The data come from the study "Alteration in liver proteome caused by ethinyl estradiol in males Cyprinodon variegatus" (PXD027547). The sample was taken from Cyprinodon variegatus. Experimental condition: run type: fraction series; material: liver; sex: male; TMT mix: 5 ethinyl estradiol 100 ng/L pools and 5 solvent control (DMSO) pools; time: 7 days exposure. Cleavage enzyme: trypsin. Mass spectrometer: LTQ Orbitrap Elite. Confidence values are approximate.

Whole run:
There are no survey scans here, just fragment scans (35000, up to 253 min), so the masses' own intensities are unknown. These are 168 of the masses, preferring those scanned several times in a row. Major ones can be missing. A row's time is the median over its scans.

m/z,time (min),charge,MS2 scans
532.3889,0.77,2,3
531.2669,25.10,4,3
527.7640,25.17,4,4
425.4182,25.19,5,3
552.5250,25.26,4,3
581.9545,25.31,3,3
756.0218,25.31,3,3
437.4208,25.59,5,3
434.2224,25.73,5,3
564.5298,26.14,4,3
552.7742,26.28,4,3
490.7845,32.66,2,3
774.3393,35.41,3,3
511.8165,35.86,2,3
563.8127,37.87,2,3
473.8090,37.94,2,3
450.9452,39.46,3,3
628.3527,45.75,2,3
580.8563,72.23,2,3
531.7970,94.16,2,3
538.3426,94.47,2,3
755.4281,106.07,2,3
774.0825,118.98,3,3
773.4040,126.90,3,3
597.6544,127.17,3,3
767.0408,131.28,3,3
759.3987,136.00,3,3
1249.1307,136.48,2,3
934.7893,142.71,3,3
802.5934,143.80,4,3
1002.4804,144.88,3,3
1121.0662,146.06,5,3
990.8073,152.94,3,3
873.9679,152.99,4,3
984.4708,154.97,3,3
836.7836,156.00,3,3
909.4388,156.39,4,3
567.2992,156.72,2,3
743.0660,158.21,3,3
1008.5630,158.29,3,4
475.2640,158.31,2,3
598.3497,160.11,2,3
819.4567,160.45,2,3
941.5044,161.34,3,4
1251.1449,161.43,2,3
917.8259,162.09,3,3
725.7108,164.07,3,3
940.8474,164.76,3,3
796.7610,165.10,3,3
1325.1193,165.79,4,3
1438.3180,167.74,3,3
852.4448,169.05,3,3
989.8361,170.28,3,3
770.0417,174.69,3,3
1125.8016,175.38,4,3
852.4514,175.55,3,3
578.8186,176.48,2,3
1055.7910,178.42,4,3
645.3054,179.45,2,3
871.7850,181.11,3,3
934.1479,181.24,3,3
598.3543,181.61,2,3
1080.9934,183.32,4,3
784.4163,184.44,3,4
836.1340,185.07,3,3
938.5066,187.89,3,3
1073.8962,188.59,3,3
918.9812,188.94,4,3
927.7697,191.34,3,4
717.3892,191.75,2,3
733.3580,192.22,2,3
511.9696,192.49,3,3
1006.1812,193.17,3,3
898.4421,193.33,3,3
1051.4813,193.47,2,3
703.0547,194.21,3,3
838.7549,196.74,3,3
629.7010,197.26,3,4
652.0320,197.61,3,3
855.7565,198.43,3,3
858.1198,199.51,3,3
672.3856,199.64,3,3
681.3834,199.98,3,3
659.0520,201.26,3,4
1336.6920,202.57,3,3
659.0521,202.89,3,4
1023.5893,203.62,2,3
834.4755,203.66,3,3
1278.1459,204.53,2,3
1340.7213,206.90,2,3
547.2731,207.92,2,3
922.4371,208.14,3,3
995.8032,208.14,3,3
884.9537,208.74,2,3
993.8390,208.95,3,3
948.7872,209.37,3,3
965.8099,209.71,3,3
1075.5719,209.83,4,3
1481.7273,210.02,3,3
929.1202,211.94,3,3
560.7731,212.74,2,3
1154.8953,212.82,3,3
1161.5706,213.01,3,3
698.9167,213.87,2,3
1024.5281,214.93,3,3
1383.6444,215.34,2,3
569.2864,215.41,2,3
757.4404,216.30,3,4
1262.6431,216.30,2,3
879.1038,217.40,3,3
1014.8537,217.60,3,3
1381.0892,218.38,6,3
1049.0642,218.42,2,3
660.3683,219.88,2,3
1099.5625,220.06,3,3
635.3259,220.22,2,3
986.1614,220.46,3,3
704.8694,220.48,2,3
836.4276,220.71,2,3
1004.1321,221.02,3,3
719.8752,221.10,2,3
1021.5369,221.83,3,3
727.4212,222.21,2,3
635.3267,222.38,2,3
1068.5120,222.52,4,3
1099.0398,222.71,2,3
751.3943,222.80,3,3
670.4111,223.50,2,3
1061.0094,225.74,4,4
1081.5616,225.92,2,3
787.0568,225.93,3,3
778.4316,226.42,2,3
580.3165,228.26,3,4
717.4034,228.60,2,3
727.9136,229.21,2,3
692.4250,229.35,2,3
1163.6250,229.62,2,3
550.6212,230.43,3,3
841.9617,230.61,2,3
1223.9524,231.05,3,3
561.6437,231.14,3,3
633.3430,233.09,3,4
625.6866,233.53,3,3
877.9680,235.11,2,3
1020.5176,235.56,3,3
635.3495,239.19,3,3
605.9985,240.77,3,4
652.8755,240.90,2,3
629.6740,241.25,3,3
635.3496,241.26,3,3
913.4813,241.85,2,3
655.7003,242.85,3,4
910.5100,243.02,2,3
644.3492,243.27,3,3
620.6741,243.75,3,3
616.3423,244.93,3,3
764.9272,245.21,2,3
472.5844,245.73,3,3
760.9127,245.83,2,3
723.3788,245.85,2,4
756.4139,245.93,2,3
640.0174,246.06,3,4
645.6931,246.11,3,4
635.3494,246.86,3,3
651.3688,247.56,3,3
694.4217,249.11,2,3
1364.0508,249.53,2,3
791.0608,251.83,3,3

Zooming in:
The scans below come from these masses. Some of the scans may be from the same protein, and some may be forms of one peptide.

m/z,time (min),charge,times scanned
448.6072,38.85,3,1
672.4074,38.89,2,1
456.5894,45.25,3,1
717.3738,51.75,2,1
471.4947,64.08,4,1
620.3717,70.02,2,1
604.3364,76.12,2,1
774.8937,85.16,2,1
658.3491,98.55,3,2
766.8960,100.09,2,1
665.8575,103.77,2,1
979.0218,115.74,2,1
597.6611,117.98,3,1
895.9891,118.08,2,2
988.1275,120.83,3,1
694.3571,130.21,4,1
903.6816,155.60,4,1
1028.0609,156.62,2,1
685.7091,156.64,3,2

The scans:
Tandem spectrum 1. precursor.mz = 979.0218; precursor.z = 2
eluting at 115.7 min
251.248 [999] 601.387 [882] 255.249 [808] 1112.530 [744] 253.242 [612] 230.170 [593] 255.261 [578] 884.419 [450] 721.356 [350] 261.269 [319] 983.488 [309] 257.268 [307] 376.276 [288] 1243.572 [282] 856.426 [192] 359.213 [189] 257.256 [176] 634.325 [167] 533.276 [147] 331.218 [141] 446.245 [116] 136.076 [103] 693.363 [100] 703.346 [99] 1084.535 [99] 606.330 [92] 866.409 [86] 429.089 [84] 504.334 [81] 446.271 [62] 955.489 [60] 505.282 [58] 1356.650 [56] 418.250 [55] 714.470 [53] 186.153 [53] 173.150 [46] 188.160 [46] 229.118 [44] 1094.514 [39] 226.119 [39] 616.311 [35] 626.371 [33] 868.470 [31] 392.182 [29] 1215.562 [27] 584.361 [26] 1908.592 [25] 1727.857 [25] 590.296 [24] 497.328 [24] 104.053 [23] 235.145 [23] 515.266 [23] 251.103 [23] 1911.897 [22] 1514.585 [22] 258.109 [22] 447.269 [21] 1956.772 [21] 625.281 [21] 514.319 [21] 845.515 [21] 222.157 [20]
First choice: [TMT6plex]-ESSTSYVEMIPQK[TMT6plex] [99%]
Protein: Pentraxin family member (A0A3Q2FKW4)
Explained peaks: imm M at 104.053, imm Y at 136.076, int(PQ) at 226.119, int(VE) at 229.118, cleaved tag at 230.170, int(SY) at 251.103, a1 at 331.218, b1 at 359.213, y1 at 376.276, int(YVE) at 392.182, a2 at 418.250, b2 at 446.245, y2 at 504.334, a3 at 505.282, b3-H2O at 515.266, b3 at 533.276, y3-NH3 at 584.361, y3 at 601.387, a4 at 606.330, b4-H2O at 616.311, b4 at 634.325, a5 at 693.363, b5-H2O at 703.346, y4 at 714.470, b5 at 721.356, y5 at 845.515, a6 at 856.426, b6-H2O at 866.409, b6 at 884.419, a7 at 955.489, b7 at 983.488, a8 at 1084.535, b8-H2O at 1094.514, b8 at 1112.530, b9 at 1243.572, b10 at 1356.650

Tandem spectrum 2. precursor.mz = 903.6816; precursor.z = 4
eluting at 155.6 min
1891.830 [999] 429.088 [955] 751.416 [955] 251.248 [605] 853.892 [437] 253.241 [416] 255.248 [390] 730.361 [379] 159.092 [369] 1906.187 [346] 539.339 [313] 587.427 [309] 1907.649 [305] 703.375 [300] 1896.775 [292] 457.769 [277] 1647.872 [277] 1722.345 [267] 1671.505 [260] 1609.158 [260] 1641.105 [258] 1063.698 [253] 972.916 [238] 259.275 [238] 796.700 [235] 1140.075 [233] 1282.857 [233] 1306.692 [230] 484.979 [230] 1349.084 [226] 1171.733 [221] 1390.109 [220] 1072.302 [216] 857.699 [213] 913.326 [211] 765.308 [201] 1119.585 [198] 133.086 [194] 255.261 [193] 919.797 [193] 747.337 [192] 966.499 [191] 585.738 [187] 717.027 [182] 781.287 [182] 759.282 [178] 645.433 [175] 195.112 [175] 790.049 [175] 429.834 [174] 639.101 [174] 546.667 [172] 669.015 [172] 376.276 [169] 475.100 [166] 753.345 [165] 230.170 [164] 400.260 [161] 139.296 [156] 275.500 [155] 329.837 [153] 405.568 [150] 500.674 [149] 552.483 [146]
First choice: [TMT6plex]-K[TMT6plex]PDDWDDEMDGEWEPPMITNPDYK[TMT6plex] via the M+1 peak [90%]
Protein: Calreticulin (A0A3Q2DK11)
Explained peaks: imm W at 159.092, cleaved tag at 230.170, y1 at 376.276, b3++ at 400.260, b4++ at 457.769, y2 at 539.339, b1 at 587.427, b8++ at 730.361, y4 at 751.416, y6 at 966.499, y20++ at 1349.084, b12 at 1891.830

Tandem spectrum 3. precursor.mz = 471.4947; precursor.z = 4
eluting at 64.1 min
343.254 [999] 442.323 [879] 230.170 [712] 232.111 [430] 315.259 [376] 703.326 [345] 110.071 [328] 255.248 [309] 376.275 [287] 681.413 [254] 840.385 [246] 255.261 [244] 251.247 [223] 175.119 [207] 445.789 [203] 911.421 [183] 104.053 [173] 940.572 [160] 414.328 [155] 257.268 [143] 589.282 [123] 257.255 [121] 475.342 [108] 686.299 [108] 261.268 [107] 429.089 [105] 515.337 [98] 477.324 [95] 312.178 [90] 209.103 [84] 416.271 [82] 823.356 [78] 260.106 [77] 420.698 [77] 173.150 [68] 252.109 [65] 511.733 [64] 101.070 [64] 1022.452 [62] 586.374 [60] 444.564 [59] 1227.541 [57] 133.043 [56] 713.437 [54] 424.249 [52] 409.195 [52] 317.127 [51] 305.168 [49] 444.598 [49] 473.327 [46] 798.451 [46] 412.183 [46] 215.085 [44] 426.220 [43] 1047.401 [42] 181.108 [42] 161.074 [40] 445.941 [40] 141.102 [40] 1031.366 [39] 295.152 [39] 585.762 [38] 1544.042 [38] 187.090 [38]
First choice: [TMT6plex]-IVVN[Deamidated]GMQAHNYNHR [90%]
Protein: Galectin (A0A3Q2E3R3)
Explained peaks: imm Q at 101.070, imm M at 104.053, imm H at 110.071, y1 at 175.119, int(AH-CO) at 181.108, int(AH) at 209.103, cleaved tag at 230.170, int(MQ-CO) at 232.111, int(HN) at 252.109, int(MQ) at 260.106, y2 at 312.178, a1 at 315.259, int(GMQ) at 317.127, b1 at 343.254, y3-NH3 at 409.195, y6-NH3++ at 412.183, a2 at 414.328, y6++ at 420.698, y3 at 426.220, b2 at 442.323, y8-NH3++ at 511.733, y9++ at 585.762, y4 at 589.282, y5-NH3 at 686.299, y5 at 703.326, b5 at 713.437, y6-NH3 at 823.356, y6 at 840.385, y7 at 911.421, y8-NH3 at 1022.452, y10 at 1227.541

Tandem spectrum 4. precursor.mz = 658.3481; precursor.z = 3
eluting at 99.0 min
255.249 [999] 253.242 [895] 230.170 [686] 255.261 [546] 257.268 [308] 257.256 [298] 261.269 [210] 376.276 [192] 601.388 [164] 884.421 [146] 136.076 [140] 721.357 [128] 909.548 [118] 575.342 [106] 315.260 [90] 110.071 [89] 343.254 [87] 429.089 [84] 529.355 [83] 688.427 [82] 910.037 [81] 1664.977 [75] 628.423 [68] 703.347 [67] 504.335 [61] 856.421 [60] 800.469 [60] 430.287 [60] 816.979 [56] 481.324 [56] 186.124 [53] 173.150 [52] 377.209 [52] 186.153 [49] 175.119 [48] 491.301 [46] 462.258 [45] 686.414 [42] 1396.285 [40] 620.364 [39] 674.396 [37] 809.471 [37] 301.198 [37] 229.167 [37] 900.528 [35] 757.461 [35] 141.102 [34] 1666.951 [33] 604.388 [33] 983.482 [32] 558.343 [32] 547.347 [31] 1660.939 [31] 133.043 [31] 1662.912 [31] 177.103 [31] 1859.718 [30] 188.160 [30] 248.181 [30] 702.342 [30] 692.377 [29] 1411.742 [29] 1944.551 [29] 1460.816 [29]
Relative to scan 1, the neutral mass is about 15.99 Da heavier. Shared peaks include scan 1's b5, b6, b7, y1, y2 and y3.
First choice: [TMT6plex]-ESSTSYVEM[Oxidation]IPQK[TMT6plex] [90%]
Protein: Pentraxin family member (A0A3Q2FKW4)
Explained peaks: imm Y at 136.076, cleaved tag at 230.170, y3++ at 301.198, y1 at 376.276, y2 at 504.335, y3 at 601.388, b5-H2O at 703.347, b5 at 721.357, a6 at 856.421, b6 at 884.421, b7 at 983.482
Apparently also in the isolation window: [TMT6plex]-ISVVEQEK[TMT6plex]IDK[TMT6plex] (3+), giving b2 at 430.287, y2 at 491.301, b3 at 529.355, y3 at 604.388, b4 at 628.423, b5 at 757.461

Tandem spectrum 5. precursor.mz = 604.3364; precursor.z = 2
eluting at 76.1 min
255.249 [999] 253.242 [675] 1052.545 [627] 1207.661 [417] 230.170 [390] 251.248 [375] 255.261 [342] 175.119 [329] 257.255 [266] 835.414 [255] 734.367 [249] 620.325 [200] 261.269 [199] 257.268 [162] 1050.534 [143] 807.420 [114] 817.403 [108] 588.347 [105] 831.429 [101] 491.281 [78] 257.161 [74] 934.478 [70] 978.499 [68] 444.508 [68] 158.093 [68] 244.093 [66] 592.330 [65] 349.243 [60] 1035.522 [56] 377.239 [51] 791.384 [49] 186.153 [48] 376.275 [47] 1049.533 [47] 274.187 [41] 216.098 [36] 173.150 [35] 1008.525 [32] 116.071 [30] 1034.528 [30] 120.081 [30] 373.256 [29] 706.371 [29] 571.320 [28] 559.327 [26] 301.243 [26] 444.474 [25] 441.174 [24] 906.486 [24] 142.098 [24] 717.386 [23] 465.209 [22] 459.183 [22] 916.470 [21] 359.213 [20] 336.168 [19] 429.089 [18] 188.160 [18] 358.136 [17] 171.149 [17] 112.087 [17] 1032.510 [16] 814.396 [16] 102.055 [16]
First choice: [TMT6plex]-FNENTVVR [99%]
Protein: Galectin (A0A3Q2E3R3)
Explained peaks: imm E at 102.055, imm R-NH3 at 112.087, imm F at 120.081, y1-NH3 at 158.093, y1 at 175.119, cleaved tag at 230.170, y2-NH3 at 257.161, y2 at 274.187, a1 at 349.243, int(NEN) at 358.136, y3 at 373.256, b1 at 377.239, int(NENT) at 459.183, b2 at 491.281, y5-NH3 at 571.320, y5 at 588.347, a3 at 592.330, b3 at 620.325, a4 at 706.371, y6 at 717.386, b4 at 734.367, a5 at 807.420, b5-H2O at 817.403, y7 at 831.429, b5 at 835.414, a6 at 906.486, b6-H2O at 916.470, b6 at 934.478, p at 1207.661

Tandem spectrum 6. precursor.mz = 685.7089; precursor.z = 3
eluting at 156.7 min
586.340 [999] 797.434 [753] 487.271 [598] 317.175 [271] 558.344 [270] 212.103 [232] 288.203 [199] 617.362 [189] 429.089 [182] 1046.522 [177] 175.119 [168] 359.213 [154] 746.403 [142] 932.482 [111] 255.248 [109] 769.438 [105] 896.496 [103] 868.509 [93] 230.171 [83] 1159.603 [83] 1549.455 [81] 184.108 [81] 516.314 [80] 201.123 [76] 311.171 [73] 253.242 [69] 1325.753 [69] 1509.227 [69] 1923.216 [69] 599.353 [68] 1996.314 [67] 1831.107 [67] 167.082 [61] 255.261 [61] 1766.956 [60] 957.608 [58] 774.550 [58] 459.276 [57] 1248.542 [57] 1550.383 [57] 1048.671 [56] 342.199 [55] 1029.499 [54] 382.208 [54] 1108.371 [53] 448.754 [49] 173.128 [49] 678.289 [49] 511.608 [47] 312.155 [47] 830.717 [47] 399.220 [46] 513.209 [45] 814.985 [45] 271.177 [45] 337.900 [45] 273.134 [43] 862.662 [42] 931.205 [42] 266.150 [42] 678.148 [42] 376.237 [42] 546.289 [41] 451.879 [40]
First choice: [TMT6plex]-EQVPNVLNWETVELR [99%]
Protein: Pentraxin family member (A0A3Q2FKW4)
Explained peaks: int(TV-CO) at 173.128, y1 at 175.119, int(PN-CO) at 184.108, int(TV) at 201.123, int(PN) at 212.103, cleaved tag at 230.171, y2-NH3 at 271.177, y2 at 288.203, int(VPN) at 311.171, b1 at 359.213, a2 at 459.276, b2 at 487.271, y4 at 516.314, a3 at 558.344, b3 at 586.340, y5-H2O at 599.353, y5 at 617.362, y6 at 746.403, a5 at 769.438, b5 at 797.434, a6 at 868.509, b6 at 896.496, y7 at 932.482, y8-NH3 at 1029.499, y8 at 1046.522, y9 at 1159.603

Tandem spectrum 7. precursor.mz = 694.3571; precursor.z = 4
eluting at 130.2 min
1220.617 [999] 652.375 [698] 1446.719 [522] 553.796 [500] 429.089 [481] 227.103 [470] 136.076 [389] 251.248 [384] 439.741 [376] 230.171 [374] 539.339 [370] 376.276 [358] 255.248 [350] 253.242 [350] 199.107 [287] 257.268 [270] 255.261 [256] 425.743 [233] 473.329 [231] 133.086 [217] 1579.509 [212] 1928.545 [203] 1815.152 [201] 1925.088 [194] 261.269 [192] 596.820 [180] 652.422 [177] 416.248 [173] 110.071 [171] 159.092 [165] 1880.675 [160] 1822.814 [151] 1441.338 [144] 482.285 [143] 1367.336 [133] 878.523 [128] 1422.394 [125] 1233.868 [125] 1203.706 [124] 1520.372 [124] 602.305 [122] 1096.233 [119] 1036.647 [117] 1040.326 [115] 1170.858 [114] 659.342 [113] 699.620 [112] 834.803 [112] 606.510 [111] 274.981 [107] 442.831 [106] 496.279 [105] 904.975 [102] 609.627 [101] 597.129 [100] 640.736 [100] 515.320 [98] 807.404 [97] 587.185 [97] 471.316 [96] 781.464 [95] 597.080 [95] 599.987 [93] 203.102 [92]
First choice: [TMT6plex]-WVHPEIDNPEYTADPEIYK[TMT6plex] [99%]
Protein: Calreticulin (A0A3Q2DK11)
Explained peaks: imm H at 110.071, imm Y at 136.076, imm W at 159.092, int(PE-CO) at 199.107, int(PE) at 227.103, cleaved tag at 230.171, y1 at 376.276, b1 at 416.248, b5++ at 439.741, b6++ at 496.279, b2 at 515.320, y2 at 539.339, b7++ at 553.796, b8-NH3++ at 602.305, b3 at 652.375, y3 at 652.422, b9++ at 659.342, y4 at 781.464, y5 at 878.523, b8 at 1220.617, b10 at 1446.719

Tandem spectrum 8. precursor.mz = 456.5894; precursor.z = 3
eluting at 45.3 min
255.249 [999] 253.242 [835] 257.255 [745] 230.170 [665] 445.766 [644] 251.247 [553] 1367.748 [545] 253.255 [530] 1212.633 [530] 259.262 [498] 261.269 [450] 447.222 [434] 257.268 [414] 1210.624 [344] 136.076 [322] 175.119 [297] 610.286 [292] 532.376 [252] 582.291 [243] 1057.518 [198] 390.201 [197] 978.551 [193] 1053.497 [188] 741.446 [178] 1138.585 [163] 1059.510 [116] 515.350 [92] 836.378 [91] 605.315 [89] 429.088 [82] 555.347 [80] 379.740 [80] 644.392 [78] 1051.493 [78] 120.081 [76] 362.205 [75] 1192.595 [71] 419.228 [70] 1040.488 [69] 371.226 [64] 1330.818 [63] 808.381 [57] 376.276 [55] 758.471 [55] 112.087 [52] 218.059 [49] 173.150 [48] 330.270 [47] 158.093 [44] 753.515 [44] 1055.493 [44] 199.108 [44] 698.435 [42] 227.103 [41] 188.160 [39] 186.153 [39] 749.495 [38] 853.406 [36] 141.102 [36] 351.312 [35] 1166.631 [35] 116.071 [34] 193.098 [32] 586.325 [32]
First choice: [TMT6plex]-C[Carbamidomethyl]GYPEK[TMT6plex]R [99%]
Protein: Ribosomal protein L37 (A0A3Q2G6W4)
Explained peaks: imm R-NH3 at 112.087, imm Y at 136.076, y1-NH3 at 158.093, y1 at 175.119, cleaved tag at 230.170, a1 at 362.205, y4-NH3++ at 371.226, y4++ at 379.740, b1 at 390.201, a2 at 419.228, b2 at 447.222, y2-NH3 at 515.350, y2 at 532.376, a3 at 582.291, b3 at 610.286, y3-NH3 at 644.392, y4-NH3 at 741.446, y4 at 758.471, a5 at 808.381, b5 at 836.378, y6 at 978.551, p at 1367.748

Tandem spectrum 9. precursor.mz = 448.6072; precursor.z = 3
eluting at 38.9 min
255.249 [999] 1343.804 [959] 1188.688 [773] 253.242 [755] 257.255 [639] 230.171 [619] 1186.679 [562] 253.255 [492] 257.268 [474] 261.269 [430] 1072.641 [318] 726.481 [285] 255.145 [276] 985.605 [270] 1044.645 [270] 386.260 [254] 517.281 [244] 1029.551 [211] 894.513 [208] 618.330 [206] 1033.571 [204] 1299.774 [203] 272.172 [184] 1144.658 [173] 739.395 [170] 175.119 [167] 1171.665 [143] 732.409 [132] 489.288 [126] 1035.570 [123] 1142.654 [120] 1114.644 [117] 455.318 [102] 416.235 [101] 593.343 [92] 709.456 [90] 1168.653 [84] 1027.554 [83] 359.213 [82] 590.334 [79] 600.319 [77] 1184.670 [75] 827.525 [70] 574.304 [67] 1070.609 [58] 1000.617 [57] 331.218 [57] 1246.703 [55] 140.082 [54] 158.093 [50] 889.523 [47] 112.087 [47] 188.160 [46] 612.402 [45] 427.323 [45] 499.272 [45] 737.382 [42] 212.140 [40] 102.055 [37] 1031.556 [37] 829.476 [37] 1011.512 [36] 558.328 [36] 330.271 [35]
First choice: [TMT6plex]-EGTTPK[TMT6plex]PR [99%]
Protein: Ribosomal protein L37 (A0A3Q2G6W4)
Explained peaks: imm E at 102.055, imm R-NH3 at 112.087, y1-NH3 at 158.093, y1 at 175.119, cleaved tag at 230.171, y2-NH3 at 255.145, y2 at 272.172, a1 at 331.218, b1 at 359.213, b2 at 416.235, a3 at 489.288, b3-H2O at 499.272, b3 at 517.281, a4 at 590.334, b4-H2O at 600.319, y3-NH3 at 612.402, b4 at 618.330, y4-NH3 at 709.456, y4 at 726.481, y5 at 827.525, y7 at 985.605, a6 at 1044.645, b6 at 1072.641, p at 1343.804

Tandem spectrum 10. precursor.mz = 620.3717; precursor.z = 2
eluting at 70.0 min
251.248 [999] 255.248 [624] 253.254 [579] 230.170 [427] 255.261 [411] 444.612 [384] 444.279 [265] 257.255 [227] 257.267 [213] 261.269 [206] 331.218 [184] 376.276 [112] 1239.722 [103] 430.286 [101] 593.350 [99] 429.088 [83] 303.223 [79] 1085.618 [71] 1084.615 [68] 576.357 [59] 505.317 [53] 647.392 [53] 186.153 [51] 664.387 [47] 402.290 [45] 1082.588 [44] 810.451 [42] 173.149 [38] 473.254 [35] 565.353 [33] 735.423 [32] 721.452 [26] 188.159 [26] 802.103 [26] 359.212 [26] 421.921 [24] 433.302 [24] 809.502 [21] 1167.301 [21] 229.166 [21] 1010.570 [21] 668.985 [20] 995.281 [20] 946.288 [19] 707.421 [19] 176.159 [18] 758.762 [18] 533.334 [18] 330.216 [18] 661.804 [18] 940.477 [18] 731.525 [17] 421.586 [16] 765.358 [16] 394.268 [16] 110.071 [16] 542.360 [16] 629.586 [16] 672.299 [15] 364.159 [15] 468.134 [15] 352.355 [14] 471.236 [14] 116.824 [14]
First choice: [TMT6plex]-TVYAAEK[TMT6plex] [90%]
Protein: Cysteine and glycine-rich protein 1 (A0A3Q2D2M3)
Explained peaks: cleaved tag at 230.170, a1 at 303.223, b1 at 331.218, y1 at 376.276, a2 at 402.290, b2 at 430.286, y2 at 505.317, a3 at 565.353, y3 at 576.357, b3 at 593.350, y4 at 647.392, b4 at 664.387, b5 at 735.423, y5 at 810.451

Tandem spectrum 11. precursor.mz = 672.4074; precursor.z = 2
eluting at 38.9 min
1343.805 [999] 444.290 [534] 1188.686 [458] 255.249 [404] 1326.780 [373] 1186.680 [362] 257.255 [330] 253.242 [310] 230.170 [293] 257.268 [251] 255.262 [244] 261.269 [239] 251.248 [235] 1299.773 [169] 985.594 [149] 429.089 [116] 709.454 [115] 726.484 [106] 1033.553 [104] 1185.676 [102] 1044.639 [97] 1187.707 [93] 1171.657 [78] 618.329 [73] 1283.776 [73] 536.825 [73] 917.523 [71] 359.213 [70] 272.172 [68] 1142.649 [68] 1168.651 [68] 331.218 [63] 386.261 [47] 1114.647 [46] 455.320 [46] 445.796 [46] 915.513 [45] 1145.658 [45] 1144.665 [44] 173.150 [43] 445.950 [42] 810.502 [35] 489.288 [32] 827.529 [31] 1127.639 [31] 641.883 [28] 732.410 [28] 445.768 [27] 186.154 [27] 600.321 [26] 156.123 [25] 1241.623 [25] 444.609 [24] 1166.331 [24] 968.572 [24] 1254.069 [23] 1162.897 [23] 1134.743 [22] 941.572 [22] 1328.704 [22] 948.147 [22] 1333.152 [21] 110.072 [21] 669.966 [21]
Same neutral mass as scan 9, in a different charge state and at about the same time. Recurring here: that scan's b1, b4, y2, y4, y5 and y7.
First choice: [TMT6plex]-EGTTPK[TMT6plex]PR [90%]
Protein: Ribosomal protein L37 (A0A3Q2G6W4)
Explained peaks: cleaved tag at 230.170, y2 at 272.172, a1 at 331.218, b1 at 359.213, a3 at 489.288, b6++ at 536.825, b4-H2O at 600.321, b4 at 618.329, y4-NH3 at 709.454, y4 at 726.484, y5-NH3 at 810.502, y5 at 827.529, y7-NH3 at 968.572, y7 at 985.594, p at 1343.805

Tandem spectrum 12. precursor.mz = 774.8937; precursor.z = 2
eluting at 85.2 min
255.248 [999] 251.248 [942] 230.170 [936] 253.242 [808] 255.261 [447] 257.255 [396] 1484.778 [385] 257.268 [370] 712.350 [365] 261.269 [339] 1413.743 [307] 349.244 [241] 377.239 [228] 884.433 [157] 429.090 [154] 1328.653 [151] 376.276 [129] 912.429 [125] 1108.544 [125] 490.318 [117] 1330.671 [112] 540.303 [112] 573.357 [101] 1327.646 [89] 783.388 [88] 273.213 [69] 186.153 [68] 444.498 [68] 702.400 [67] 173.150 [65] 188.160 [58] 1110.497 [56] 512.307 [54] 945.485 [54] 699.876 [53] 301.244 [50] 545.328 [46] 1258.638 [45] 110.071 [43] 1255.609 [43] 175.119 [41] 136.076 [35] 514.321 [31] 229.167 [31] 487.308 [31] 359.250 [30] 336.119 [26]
First choice: [TMT6plex]-FYGDAEM[Oxidation]NK[TMT6plex] [99%]
Protein: Calreticulin (A0A3Q2DK11)
Explained peaks: imm Y at 136.076, cleaved tag at 230.170, a1 at 349.244, y1-NH3 at 359.250, y1 at 376.276, b1 at 377.239, y2 at 490.318, a2 at 512.307, b2 at 540.303, y3-CH4SO at 573.357, y4-CH4SO at 702.400, b4 at 712.350, b5 at 783.388, a6 at 884.433, b6 at 912.429, y7-CH4SO at 945.485, y8-CH4SO at 1108.544

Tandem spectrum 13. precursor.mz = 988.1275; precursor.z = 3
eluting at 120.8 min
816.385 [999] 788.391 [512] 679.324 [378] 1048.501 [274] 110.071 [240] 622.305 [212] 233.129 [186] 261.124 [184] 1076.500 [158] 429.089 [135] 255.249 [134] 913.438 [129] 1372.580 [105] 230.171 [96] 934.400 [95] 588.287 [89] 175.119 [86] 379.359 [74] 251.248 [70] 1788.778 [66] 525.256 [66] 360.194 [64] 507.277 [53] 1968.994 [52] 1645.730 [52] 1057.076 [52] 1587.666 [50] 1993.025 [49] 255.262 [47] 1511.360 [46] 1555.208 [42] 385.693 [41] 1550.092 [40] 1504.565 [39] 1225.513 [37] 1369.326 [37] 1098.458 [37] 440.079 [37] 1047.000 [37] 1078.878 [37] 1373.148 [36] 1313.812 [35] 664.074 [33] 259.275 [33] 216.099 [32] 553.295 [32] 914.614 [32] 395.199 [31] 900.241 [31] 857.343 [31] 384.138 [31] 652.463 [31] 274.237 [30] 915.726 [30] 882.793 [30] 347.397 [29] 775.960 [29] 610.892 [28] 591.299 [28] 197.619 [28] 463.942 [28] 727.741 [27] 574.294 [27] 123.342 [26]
First choice: [TMT6plex]-YNDGHPYVVTNTFQYGNWGSEER [99%]
Protein: Galectin (A0A3Q2E3R3)
Explained peaks: imm H at 110.071, y1 at 175.119, int(TN) at 216.099, cleaved tag at 230.171, int(PY-CO) at 233.129, int(PY) at 261.124, int(PYV) at 360.194, b2 at 507.277, b8++ at 588.287, b3 at 622.305, b4 at 679.324, a5 at 788.391, b5 at 816.385, b6 at 913.438, y8 at 934.400, a7 at 1048.501, b7 at 1076.500, y10 at 1225.513, y11 at 1372.580

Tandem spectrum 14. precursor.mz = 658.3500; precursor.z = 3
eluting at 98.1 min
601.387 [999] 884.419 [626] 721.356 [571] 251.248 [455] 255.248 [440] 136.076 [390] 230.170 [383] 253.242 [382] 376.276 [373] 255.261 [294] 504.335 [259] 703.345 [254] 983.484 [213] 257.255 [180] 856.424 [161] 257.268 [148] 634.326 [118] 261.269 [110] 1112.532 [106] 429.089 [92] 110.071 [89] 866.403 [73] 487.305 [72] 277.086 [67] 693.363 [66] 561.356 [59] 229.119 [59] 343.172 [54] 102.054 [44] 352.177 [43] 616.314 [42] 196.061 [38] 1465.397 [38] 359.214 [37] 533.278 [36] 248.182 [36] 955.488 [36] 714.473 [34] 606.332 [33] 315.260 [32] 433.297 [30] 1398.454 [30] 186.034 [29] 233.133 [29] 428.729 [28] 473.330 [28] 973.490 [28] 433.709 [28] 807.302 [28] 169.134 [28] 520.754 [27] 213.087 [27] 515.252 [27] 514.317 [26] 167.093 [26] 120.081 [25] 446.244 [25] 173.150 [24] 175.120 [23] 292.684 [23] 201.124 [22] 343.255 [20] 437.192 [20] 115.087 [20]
The same precursor as scan 4. The peaks in common include that scan's b5, b6, b7, y1, y2 and y3.
First choice: [TMT6plex]-ESSTSYVEM[Oxidation]IPQK[TMT6plex] [99%]
Protein: Pentraxin family member (A0A3Q2FKW4)
Explained peaks: imm E at 102.054, imm Y at 136.076, int(VE-CO) at 201.124, int(VE) at 229.119, cleaved tag at 230.170, int(EM[Oxidation]) at 277.086, y3-NH3++ at 292.684, b1 at 359.214, y1 at 376.276, b2 at 446.244, y2-NH3 at 487.305, y2 at 504.335, b3 at 533.278, y3 at 601.387, a4 at 606.332, b4-H2O at 616.314, b4 at 634.326, a5 at 693.363, b5-H2O at 703.345, y4 at 714.473, b5 at 721.356, a6 at 856.424, b6-H2O at 866.403, b6 at 884.419, a7 at 955.488, b7 at 983.484, b8 at 1112.532

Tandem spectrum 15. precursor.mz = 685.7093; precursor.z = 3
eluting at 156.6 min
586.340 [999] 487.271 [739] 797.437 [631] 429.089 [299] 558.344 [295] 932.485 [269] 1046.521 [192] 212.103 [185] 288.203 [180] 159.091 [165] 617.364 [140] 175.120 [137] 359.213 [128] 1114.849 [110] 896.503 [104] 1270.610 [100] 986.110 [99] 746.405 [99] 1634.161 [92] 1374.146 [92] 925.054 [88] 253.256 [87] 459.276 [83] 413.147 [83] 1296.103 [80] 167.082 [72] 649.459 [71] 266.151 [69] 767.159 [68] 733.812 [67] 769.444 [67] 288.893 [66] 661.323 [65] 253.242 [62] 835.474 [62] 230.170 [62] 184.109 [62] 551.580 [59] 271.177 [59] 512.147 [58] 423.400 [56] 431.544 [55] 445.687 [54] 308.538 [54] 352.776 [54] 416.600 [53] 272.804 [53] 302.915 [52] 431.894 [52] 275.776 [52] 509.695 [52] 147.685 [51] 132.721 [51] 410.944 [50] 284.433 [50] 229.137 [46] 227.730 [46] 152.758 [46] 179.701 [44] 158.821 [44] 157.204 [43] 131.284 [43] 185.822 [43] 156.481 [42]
Same precursor as scan 6 and at about the same time. The peaks in common include scan 6's b5, b6, y1, y2, y5, y6, y7 and y8.
First choice: [TMT6plex]-EQVPNVLNWETVELR [99%]
Protein: Pentraxin family member (A0A3Q2FKW4)
Explained peaks: imm W at 159.091, y1 at 175.120, int(PN-CO) at 184.109, int(PN) at 212.103, cleaved tag at 230.170, y2-NH3 at 271.177, y2 at 288.203, b1 at 359.213, a2 at 459.276, b2 at 487.271, a3 at 558.344, b3 at 586.340, y5 at 617.364, y6 at 746.405, a5 at 769.444, b5 at 797.437, b6 at 896.503, y7 at 932.485, y8 at 1046.521

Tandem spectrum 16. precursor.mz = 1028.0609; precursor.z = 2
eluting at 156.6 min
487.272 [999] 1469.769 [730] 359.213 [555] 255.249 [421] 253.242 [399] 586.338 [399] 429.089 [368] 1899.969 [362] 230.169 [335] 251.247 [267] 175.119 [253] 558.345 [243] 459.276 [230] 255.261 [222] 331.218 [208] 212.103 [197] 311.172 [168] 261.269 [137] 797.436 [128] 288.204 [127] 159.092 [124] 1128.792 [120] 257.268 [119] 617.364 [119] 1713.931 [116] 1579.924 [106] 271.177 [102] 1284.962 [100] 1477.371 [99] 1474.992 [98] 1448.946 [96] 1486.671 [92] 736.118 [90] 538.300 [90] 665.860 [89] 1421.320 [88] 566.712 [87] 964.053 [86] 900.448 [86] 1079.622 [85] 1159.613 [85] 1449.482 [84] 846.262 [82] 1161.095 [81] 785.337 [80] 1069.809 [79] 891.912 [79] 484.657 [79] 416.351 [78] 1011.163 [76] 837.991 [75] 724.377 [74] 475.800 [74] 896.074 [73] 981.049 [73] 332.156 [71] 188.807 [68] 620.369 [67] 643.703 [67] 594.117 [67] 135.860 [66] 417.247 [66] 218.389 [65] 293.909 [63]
Same neutral mass as scan 15, at another charge and at about the same time. Shared peaks include that scan's b1, b2, b3, b5, y1, y2 and y5.
First choice: [TMT6plex]-EQVPNVLNWETVELR [99%]
Protein: Pentraxin family member (A0A3Q2FKW4)
Explained peaks: imm W at 159.092, y1 at 175.119, int(PN) at 212.103, cleaved tag at 230.169, y2-NH3 at 271.177, y2 at 288.204, int(VPN) at 311.172, a1 at 331.218, b1 at 359.213, y3 at 417.247, a2 at 459.276, b2 at 487.272, int(PNVLN) at 538.300, a3 at 558.345, b3 at 586.338, y5 at 617.364, int(PNVLNW) at 724.377, b5 at 797.436, y9 at 1159.613, y12 at 1469.769

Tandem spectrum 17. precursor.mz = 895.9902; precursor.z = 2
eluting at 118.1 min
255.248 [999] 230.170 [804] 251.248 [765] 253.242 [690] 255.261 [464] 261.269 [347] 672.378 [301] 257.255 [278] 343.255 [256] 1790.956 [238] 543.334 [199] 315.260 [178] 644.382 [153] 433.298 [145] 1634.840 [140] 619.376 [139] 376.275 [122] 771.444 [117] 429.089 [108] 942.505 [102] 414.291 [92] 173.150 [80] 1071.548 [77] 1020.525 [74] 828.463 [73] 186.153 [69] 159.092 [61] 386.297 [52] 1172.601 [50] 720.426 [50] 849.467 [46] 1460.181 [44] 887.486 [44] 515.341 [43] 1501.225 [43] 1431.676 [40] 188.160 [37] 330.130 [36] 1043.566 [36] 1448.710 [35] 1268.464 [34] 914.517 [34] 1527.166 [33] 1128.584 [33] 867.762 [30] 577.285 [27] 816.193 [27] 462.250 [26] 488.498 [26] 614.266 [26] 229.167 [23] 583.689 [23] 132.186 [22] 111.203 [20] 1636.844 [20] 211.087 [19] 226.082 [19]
First choice: [TMT6plex]-LAEEVGNETWGK[TMT6plex] [99%]
Protein: Calreticulin (A0A3Q2DK11)
Explained peaks: imm W at 159.092, cleaved tag at 230.170, a1 at 315.260, int(AEE) at 330.130, b1 at 343.255, y1 at 376.275, a2 at 386.297, b2 at 414.291, y2 at 433.298, a3 at 515.341, b3 at 543.334, y3 at 619.376, a4 at 644.382, b4 at 672.378, y4 at 720.426, b5 at 771.444, b6 at 828.463, y5 at 849.467, p-NH3++ at 887.486, a7 at 914.517, b7 at 942.505, y7 at 1020.525, b8 at 1071.548, b9 at 1172.601, y11-NH3 at 1431.676, y11 at 1448.710, p at 1790.956

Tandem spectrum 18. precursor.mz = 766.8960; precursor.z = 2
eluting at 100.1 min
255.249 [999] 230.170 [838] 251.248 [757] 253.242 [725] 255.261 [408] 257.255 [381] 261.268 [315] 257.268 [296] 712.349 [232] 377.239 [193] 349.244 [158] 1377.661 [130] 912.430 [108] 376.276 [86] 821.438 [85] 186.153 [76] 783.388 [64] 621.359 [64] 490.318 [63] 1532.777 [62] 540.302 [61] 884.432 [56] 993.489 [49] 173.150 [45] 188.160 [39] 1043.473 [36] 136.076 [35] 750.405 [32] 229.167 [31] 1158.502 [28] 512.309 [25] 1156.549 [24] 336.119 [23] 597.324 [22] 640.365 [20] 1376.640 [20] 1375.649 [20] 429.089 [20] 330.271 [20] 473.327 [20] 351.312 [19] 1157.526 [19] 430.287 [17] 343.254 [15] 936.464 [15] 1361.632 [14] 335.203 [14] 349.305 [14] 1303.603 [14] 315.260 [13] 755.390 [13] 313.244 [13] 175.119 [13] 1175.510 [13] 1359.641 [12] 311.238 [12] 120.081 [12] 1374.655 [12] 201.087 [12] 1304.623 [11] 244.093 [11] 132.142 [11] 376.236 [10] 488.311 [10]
Relative to scan 12, this peptide measures about 16.00 Da lighter. Shared peaks include scan 12's b1, b2, b4, b5, b6, y1 and y2.
First choice: [TMT6plex]-FYGDAEMNK[TMT6plex] [99%]
Protein: Calreticulin (A0A3Q2DK11)
Explained peaks: imm F at 120.081, imm Y at 136.076, cleaved tag at 230.170, a1 at 349.244, y1 at 376.276, b1 at 377.239, y2 at 490.318, a2 at 512.309, b2 at 540.302, b3 at 597.324, y3 at 621.359, b4 at 712.349, y4 at 750.405, a5 at 755.390, b5 at 783.388, y5 at 821.438, a6 at 884.432, b6 at 912.430, y6 at 936.464, y7 at 993.489, b7 at 1043.473, y8 at 1156.549, p at 1532.777

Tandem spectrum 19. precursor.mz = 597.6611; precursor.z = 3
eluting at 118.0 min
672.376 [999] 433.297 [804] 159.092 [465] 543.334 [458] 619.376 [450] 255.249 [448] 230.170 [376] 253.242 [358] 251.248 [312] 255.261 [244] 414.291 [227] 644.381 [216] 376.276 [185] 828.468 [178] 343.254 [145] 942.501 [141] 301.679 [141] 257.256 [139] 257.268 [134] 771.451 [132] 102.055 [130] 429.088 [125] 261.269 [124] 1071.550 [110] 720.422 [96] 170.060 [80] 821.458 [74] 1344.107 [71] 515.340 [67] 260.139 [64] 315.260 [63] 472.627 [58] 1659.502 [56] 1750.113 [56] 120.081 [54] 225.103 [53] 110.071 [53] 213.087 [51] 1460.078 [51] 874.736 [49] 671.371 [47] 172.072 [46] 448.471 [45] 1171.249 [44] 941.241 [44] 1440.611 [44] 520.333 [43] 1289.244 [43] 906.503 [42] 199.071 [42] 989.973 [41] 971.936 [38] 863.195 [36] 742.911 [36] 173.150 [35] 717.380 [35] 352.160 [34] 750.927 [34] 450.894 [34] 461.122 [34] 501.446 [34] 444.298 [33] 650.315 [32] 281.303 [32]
Same neutral mass as scan 17, at another charge and at about the same time. The peaks in common include scan 17's b5, b6, b7, b8, y1, y2, y3 and y4.
First choice: [TMT6plex]-LAEEVGNETWGK[TMT6plex] [99%]
Protein: Calreticulin (A0A3Q2DK11)
Explained peaks: imm E at 102.055, imm W at 159.092, int(GN) at 172.072, cleaved tag at 230.170, y3-NH3++ at 301.679, a1 at 315.260, b1 at 343.254, y1 at 376.276, b2 at 414.291, y2 at 433.297, a3 at 515.340, b3 at 543.334, y3 at 619.376, a4 at 644.381, b4 at 672.376, y4 at 720.422, b5 at 771.451, b6 at 828.468, b7 at 942.501, b8 at 1071.550

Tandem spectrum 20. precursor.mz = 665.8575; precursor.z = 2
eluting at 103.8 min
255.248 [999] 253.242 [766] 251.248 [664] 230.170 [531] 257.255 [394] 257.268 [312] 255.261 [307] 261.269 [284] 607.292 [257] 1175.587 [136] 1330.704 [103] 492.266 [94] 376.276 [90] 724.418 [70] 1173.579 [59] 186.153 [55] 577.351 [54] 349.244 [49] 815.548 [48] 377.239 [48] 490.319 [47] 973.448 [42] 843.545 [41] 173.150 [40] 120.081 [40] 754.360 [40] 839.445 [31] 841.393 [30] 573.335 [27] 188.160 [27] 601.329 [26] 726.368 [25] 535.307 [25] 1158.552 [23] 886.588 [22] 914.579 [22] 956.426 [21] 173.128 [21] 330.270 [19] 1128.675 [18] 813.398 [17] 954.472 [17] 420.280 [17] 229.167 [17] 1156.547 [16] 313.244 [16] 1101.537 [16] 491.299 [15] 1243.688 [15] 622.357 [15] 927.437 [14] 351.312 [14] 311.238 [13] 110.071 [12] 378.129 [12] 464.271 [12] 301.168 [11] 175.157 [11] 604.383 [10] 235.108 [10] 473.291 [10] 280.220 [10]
First choice: [TMT6plex]-FDDFSNK[TMT6plex] [90%]
Protein: Calreticulin (A0A3Q2DK11)
Explained peaks: imm F at 120.081, cleaved tag at 230.170, a1 at 349.244, y1 at 376.276, b1 at 377.239, a2 at 464.271, y2-NH3 at 473.291, y2 at 490.319, b2 at 492.266, y3 at 577.351, b3 at 607.292, y4 at 724.418, a4 at 726.368, b4 at 754.360, a5 at 813.398, y5 at 839.445, b5 at 841.393, y6 at 954.472, p at 1330.704

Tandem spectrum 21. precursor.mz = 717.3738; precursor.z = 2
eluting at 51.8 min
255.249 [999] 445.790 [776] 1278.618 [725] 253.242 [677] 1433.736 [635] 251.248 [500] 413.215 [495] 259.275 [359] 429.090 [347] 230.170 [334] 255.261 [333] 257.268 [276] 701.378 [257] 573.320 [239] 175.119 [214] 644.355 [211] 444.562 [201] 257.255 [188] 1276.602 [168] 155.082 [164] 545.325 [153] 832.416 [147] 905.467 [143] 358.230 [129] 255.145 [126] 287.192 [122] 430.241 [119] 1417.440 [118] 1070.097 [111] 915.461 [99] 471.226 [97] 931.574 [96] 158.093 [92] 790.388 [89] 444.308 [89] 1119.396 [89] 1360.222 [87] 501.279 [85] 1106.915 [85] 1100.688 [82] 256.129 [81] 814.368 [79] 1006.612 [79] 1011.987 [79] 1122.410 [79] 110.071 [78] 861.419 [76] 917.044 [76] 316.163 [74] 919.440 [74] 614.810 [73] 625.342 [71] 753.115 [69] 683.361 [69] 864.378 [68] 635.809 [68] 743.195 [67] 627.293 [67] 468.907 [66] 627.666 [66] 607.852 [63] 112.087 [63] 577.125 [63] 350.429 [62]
First choice: [TMT6plex]-GASQAGMTAPGTR [99%]
Protein: Calponin (A0A3Q2ECE5)
Explained peaks: imm R-NH3 at 112.087, y1-NH3 at 158.093, y1 at 175.119, cleaved tag at 230.170, int(PGT) at 256.129, b1 at 287.192, y3-NH3 at 316.163, b2 at 358.230, y4-NH3 at 413.215, y4 at 430.241, y5 at 501.279, a4 at 545.325, b4 at 573.320, b5 at 644.355, b6-H2O at 683.361, b6 at 701.378, y8 at 790.388, b7 at 832.416, y9 at 861.419, b8-H2O at 915.461, p at 1433.736

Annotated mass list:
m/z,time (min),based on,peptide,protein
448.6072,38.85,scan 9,[TMT6plex]-EGTTPK[TMT6plex]PR,Ribosomal protein L37 (A0A3Q2G6W4)
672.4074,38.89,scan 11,[TMT6plex]-EGTTPK[TMT6plex]PR,Ribosomal protein L37 (A0A3Q2G6W4)
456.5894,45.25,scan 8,[TMT6plex]-C[Carbamidomethyl]GYPEK[TMT6plex]R,Ribosomal protein L37 (A0A3Q2G6W4)
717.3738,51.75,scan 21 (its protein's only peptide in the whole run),[TMT6plex]-GASQAGMTAPGTR,Calponin (A0A3Q2ECE5) (rests on one peptide)
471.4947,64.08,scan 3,[TMT6plex]-IVVN[Deamidated]GMQAHNYNHR,Galectin (A0A3Q2E3R3)
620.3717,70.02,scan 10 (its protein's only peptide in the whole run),[TMT6plex]-TVYAAEK[TMT6plex],Cysteine and glycine-rich protein 1 (A0A3Q2D2M3) (rests on one peptide)
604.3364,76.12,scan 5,[TMT6plex]-FNENTVVR,Galectin (A0A3Q2E3R3)
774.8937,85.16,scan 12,[TMT6plex]-FYGDAEM[Oxidation]NK[TMT6plex],Calreticulin (A0A3Q2DK11)
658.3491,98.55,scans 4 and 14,[TMT6plex]-ESSTSYVEM[Oxidation]IPQK[TMT6plex],Pentraxin family member (A0A3Q2FKW4)
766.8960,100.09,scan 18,[TMT6plex]-FYGDAEMNK[TMT6plex],Calreticulin (A0A3Q2DK11)
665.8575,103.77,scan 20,[TMT6plex]-FDDFSNK[TMT6plex],Calreticulin (A0A3Q2DK11)
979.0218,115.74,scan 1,[TMT6plex]-ESSTSYVEMIPQK[TMT6plex],Pentraxin family member (A0A3Q2FKW4)
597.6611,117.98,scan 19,[TMT6plex]-LAEEVGNETWGK[TMT6plex],Calreticulin (A0A3Q2DK11)
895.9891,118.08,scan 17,[TMT6plex]-LAEEVGNETWGK[TMT6plex],Calreticulin (A0A3Q2DK11)
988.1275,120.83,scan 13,[TMT6plex]-YNDGHPYVVTNTFQYGNWGSEER,Galectin (A0A3Q2E3R3)
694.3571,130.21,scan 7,[TMT6plex]-WVHPEIDNPEYTADPEIYK[TMT6plex],Calreticulin (A0A3Q2DK11)
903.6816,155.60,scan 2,[TMT6plex]-K[TMT6plex]PDDWDDEMDGEWEPPMITNPDYK[TMT6plex] via the M+1 peak,Calreticulin (A0A3Q2DK11)
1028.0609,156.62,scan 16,[TMT6plex]-EQVPNVLNWETVELR,Pentraxin family member (A0A3Q2FKW4)
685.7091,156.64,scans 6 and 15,[TMT6plex]-EQVPNVLNWETVELR,Pentraxin family member (A0A3Q2FKW4)

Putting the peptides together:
- Scans 1, 4, 6, 14, 15 and 16: 2 peptides of Pentraxin family member (A0A3Q2FKW4). These scans cover residues 43-55 and 209-223 of its 235 residues.
- Scans 2, 7, 12, 17, 18, 19 and 20: 5 peptides of Calreticulin (A0A3Q2DK11). These scans cover residues 57-65, 82-88, 250-273, 290-308 and 339-350 of its 428 residues.
- Scans 3, 5 and 13: 3 peptides of Galectin (A0A3Q2E3R3). These scans cover residues 59-81, 213-220 and 258-271 of its 294 residues.
- Scans 8, 9 and 11: 2 peptides of Ribosomal protein L37 (A0A3Q2G6W4). These scans cover residues 37-43 and 80-87 of its 97 residues.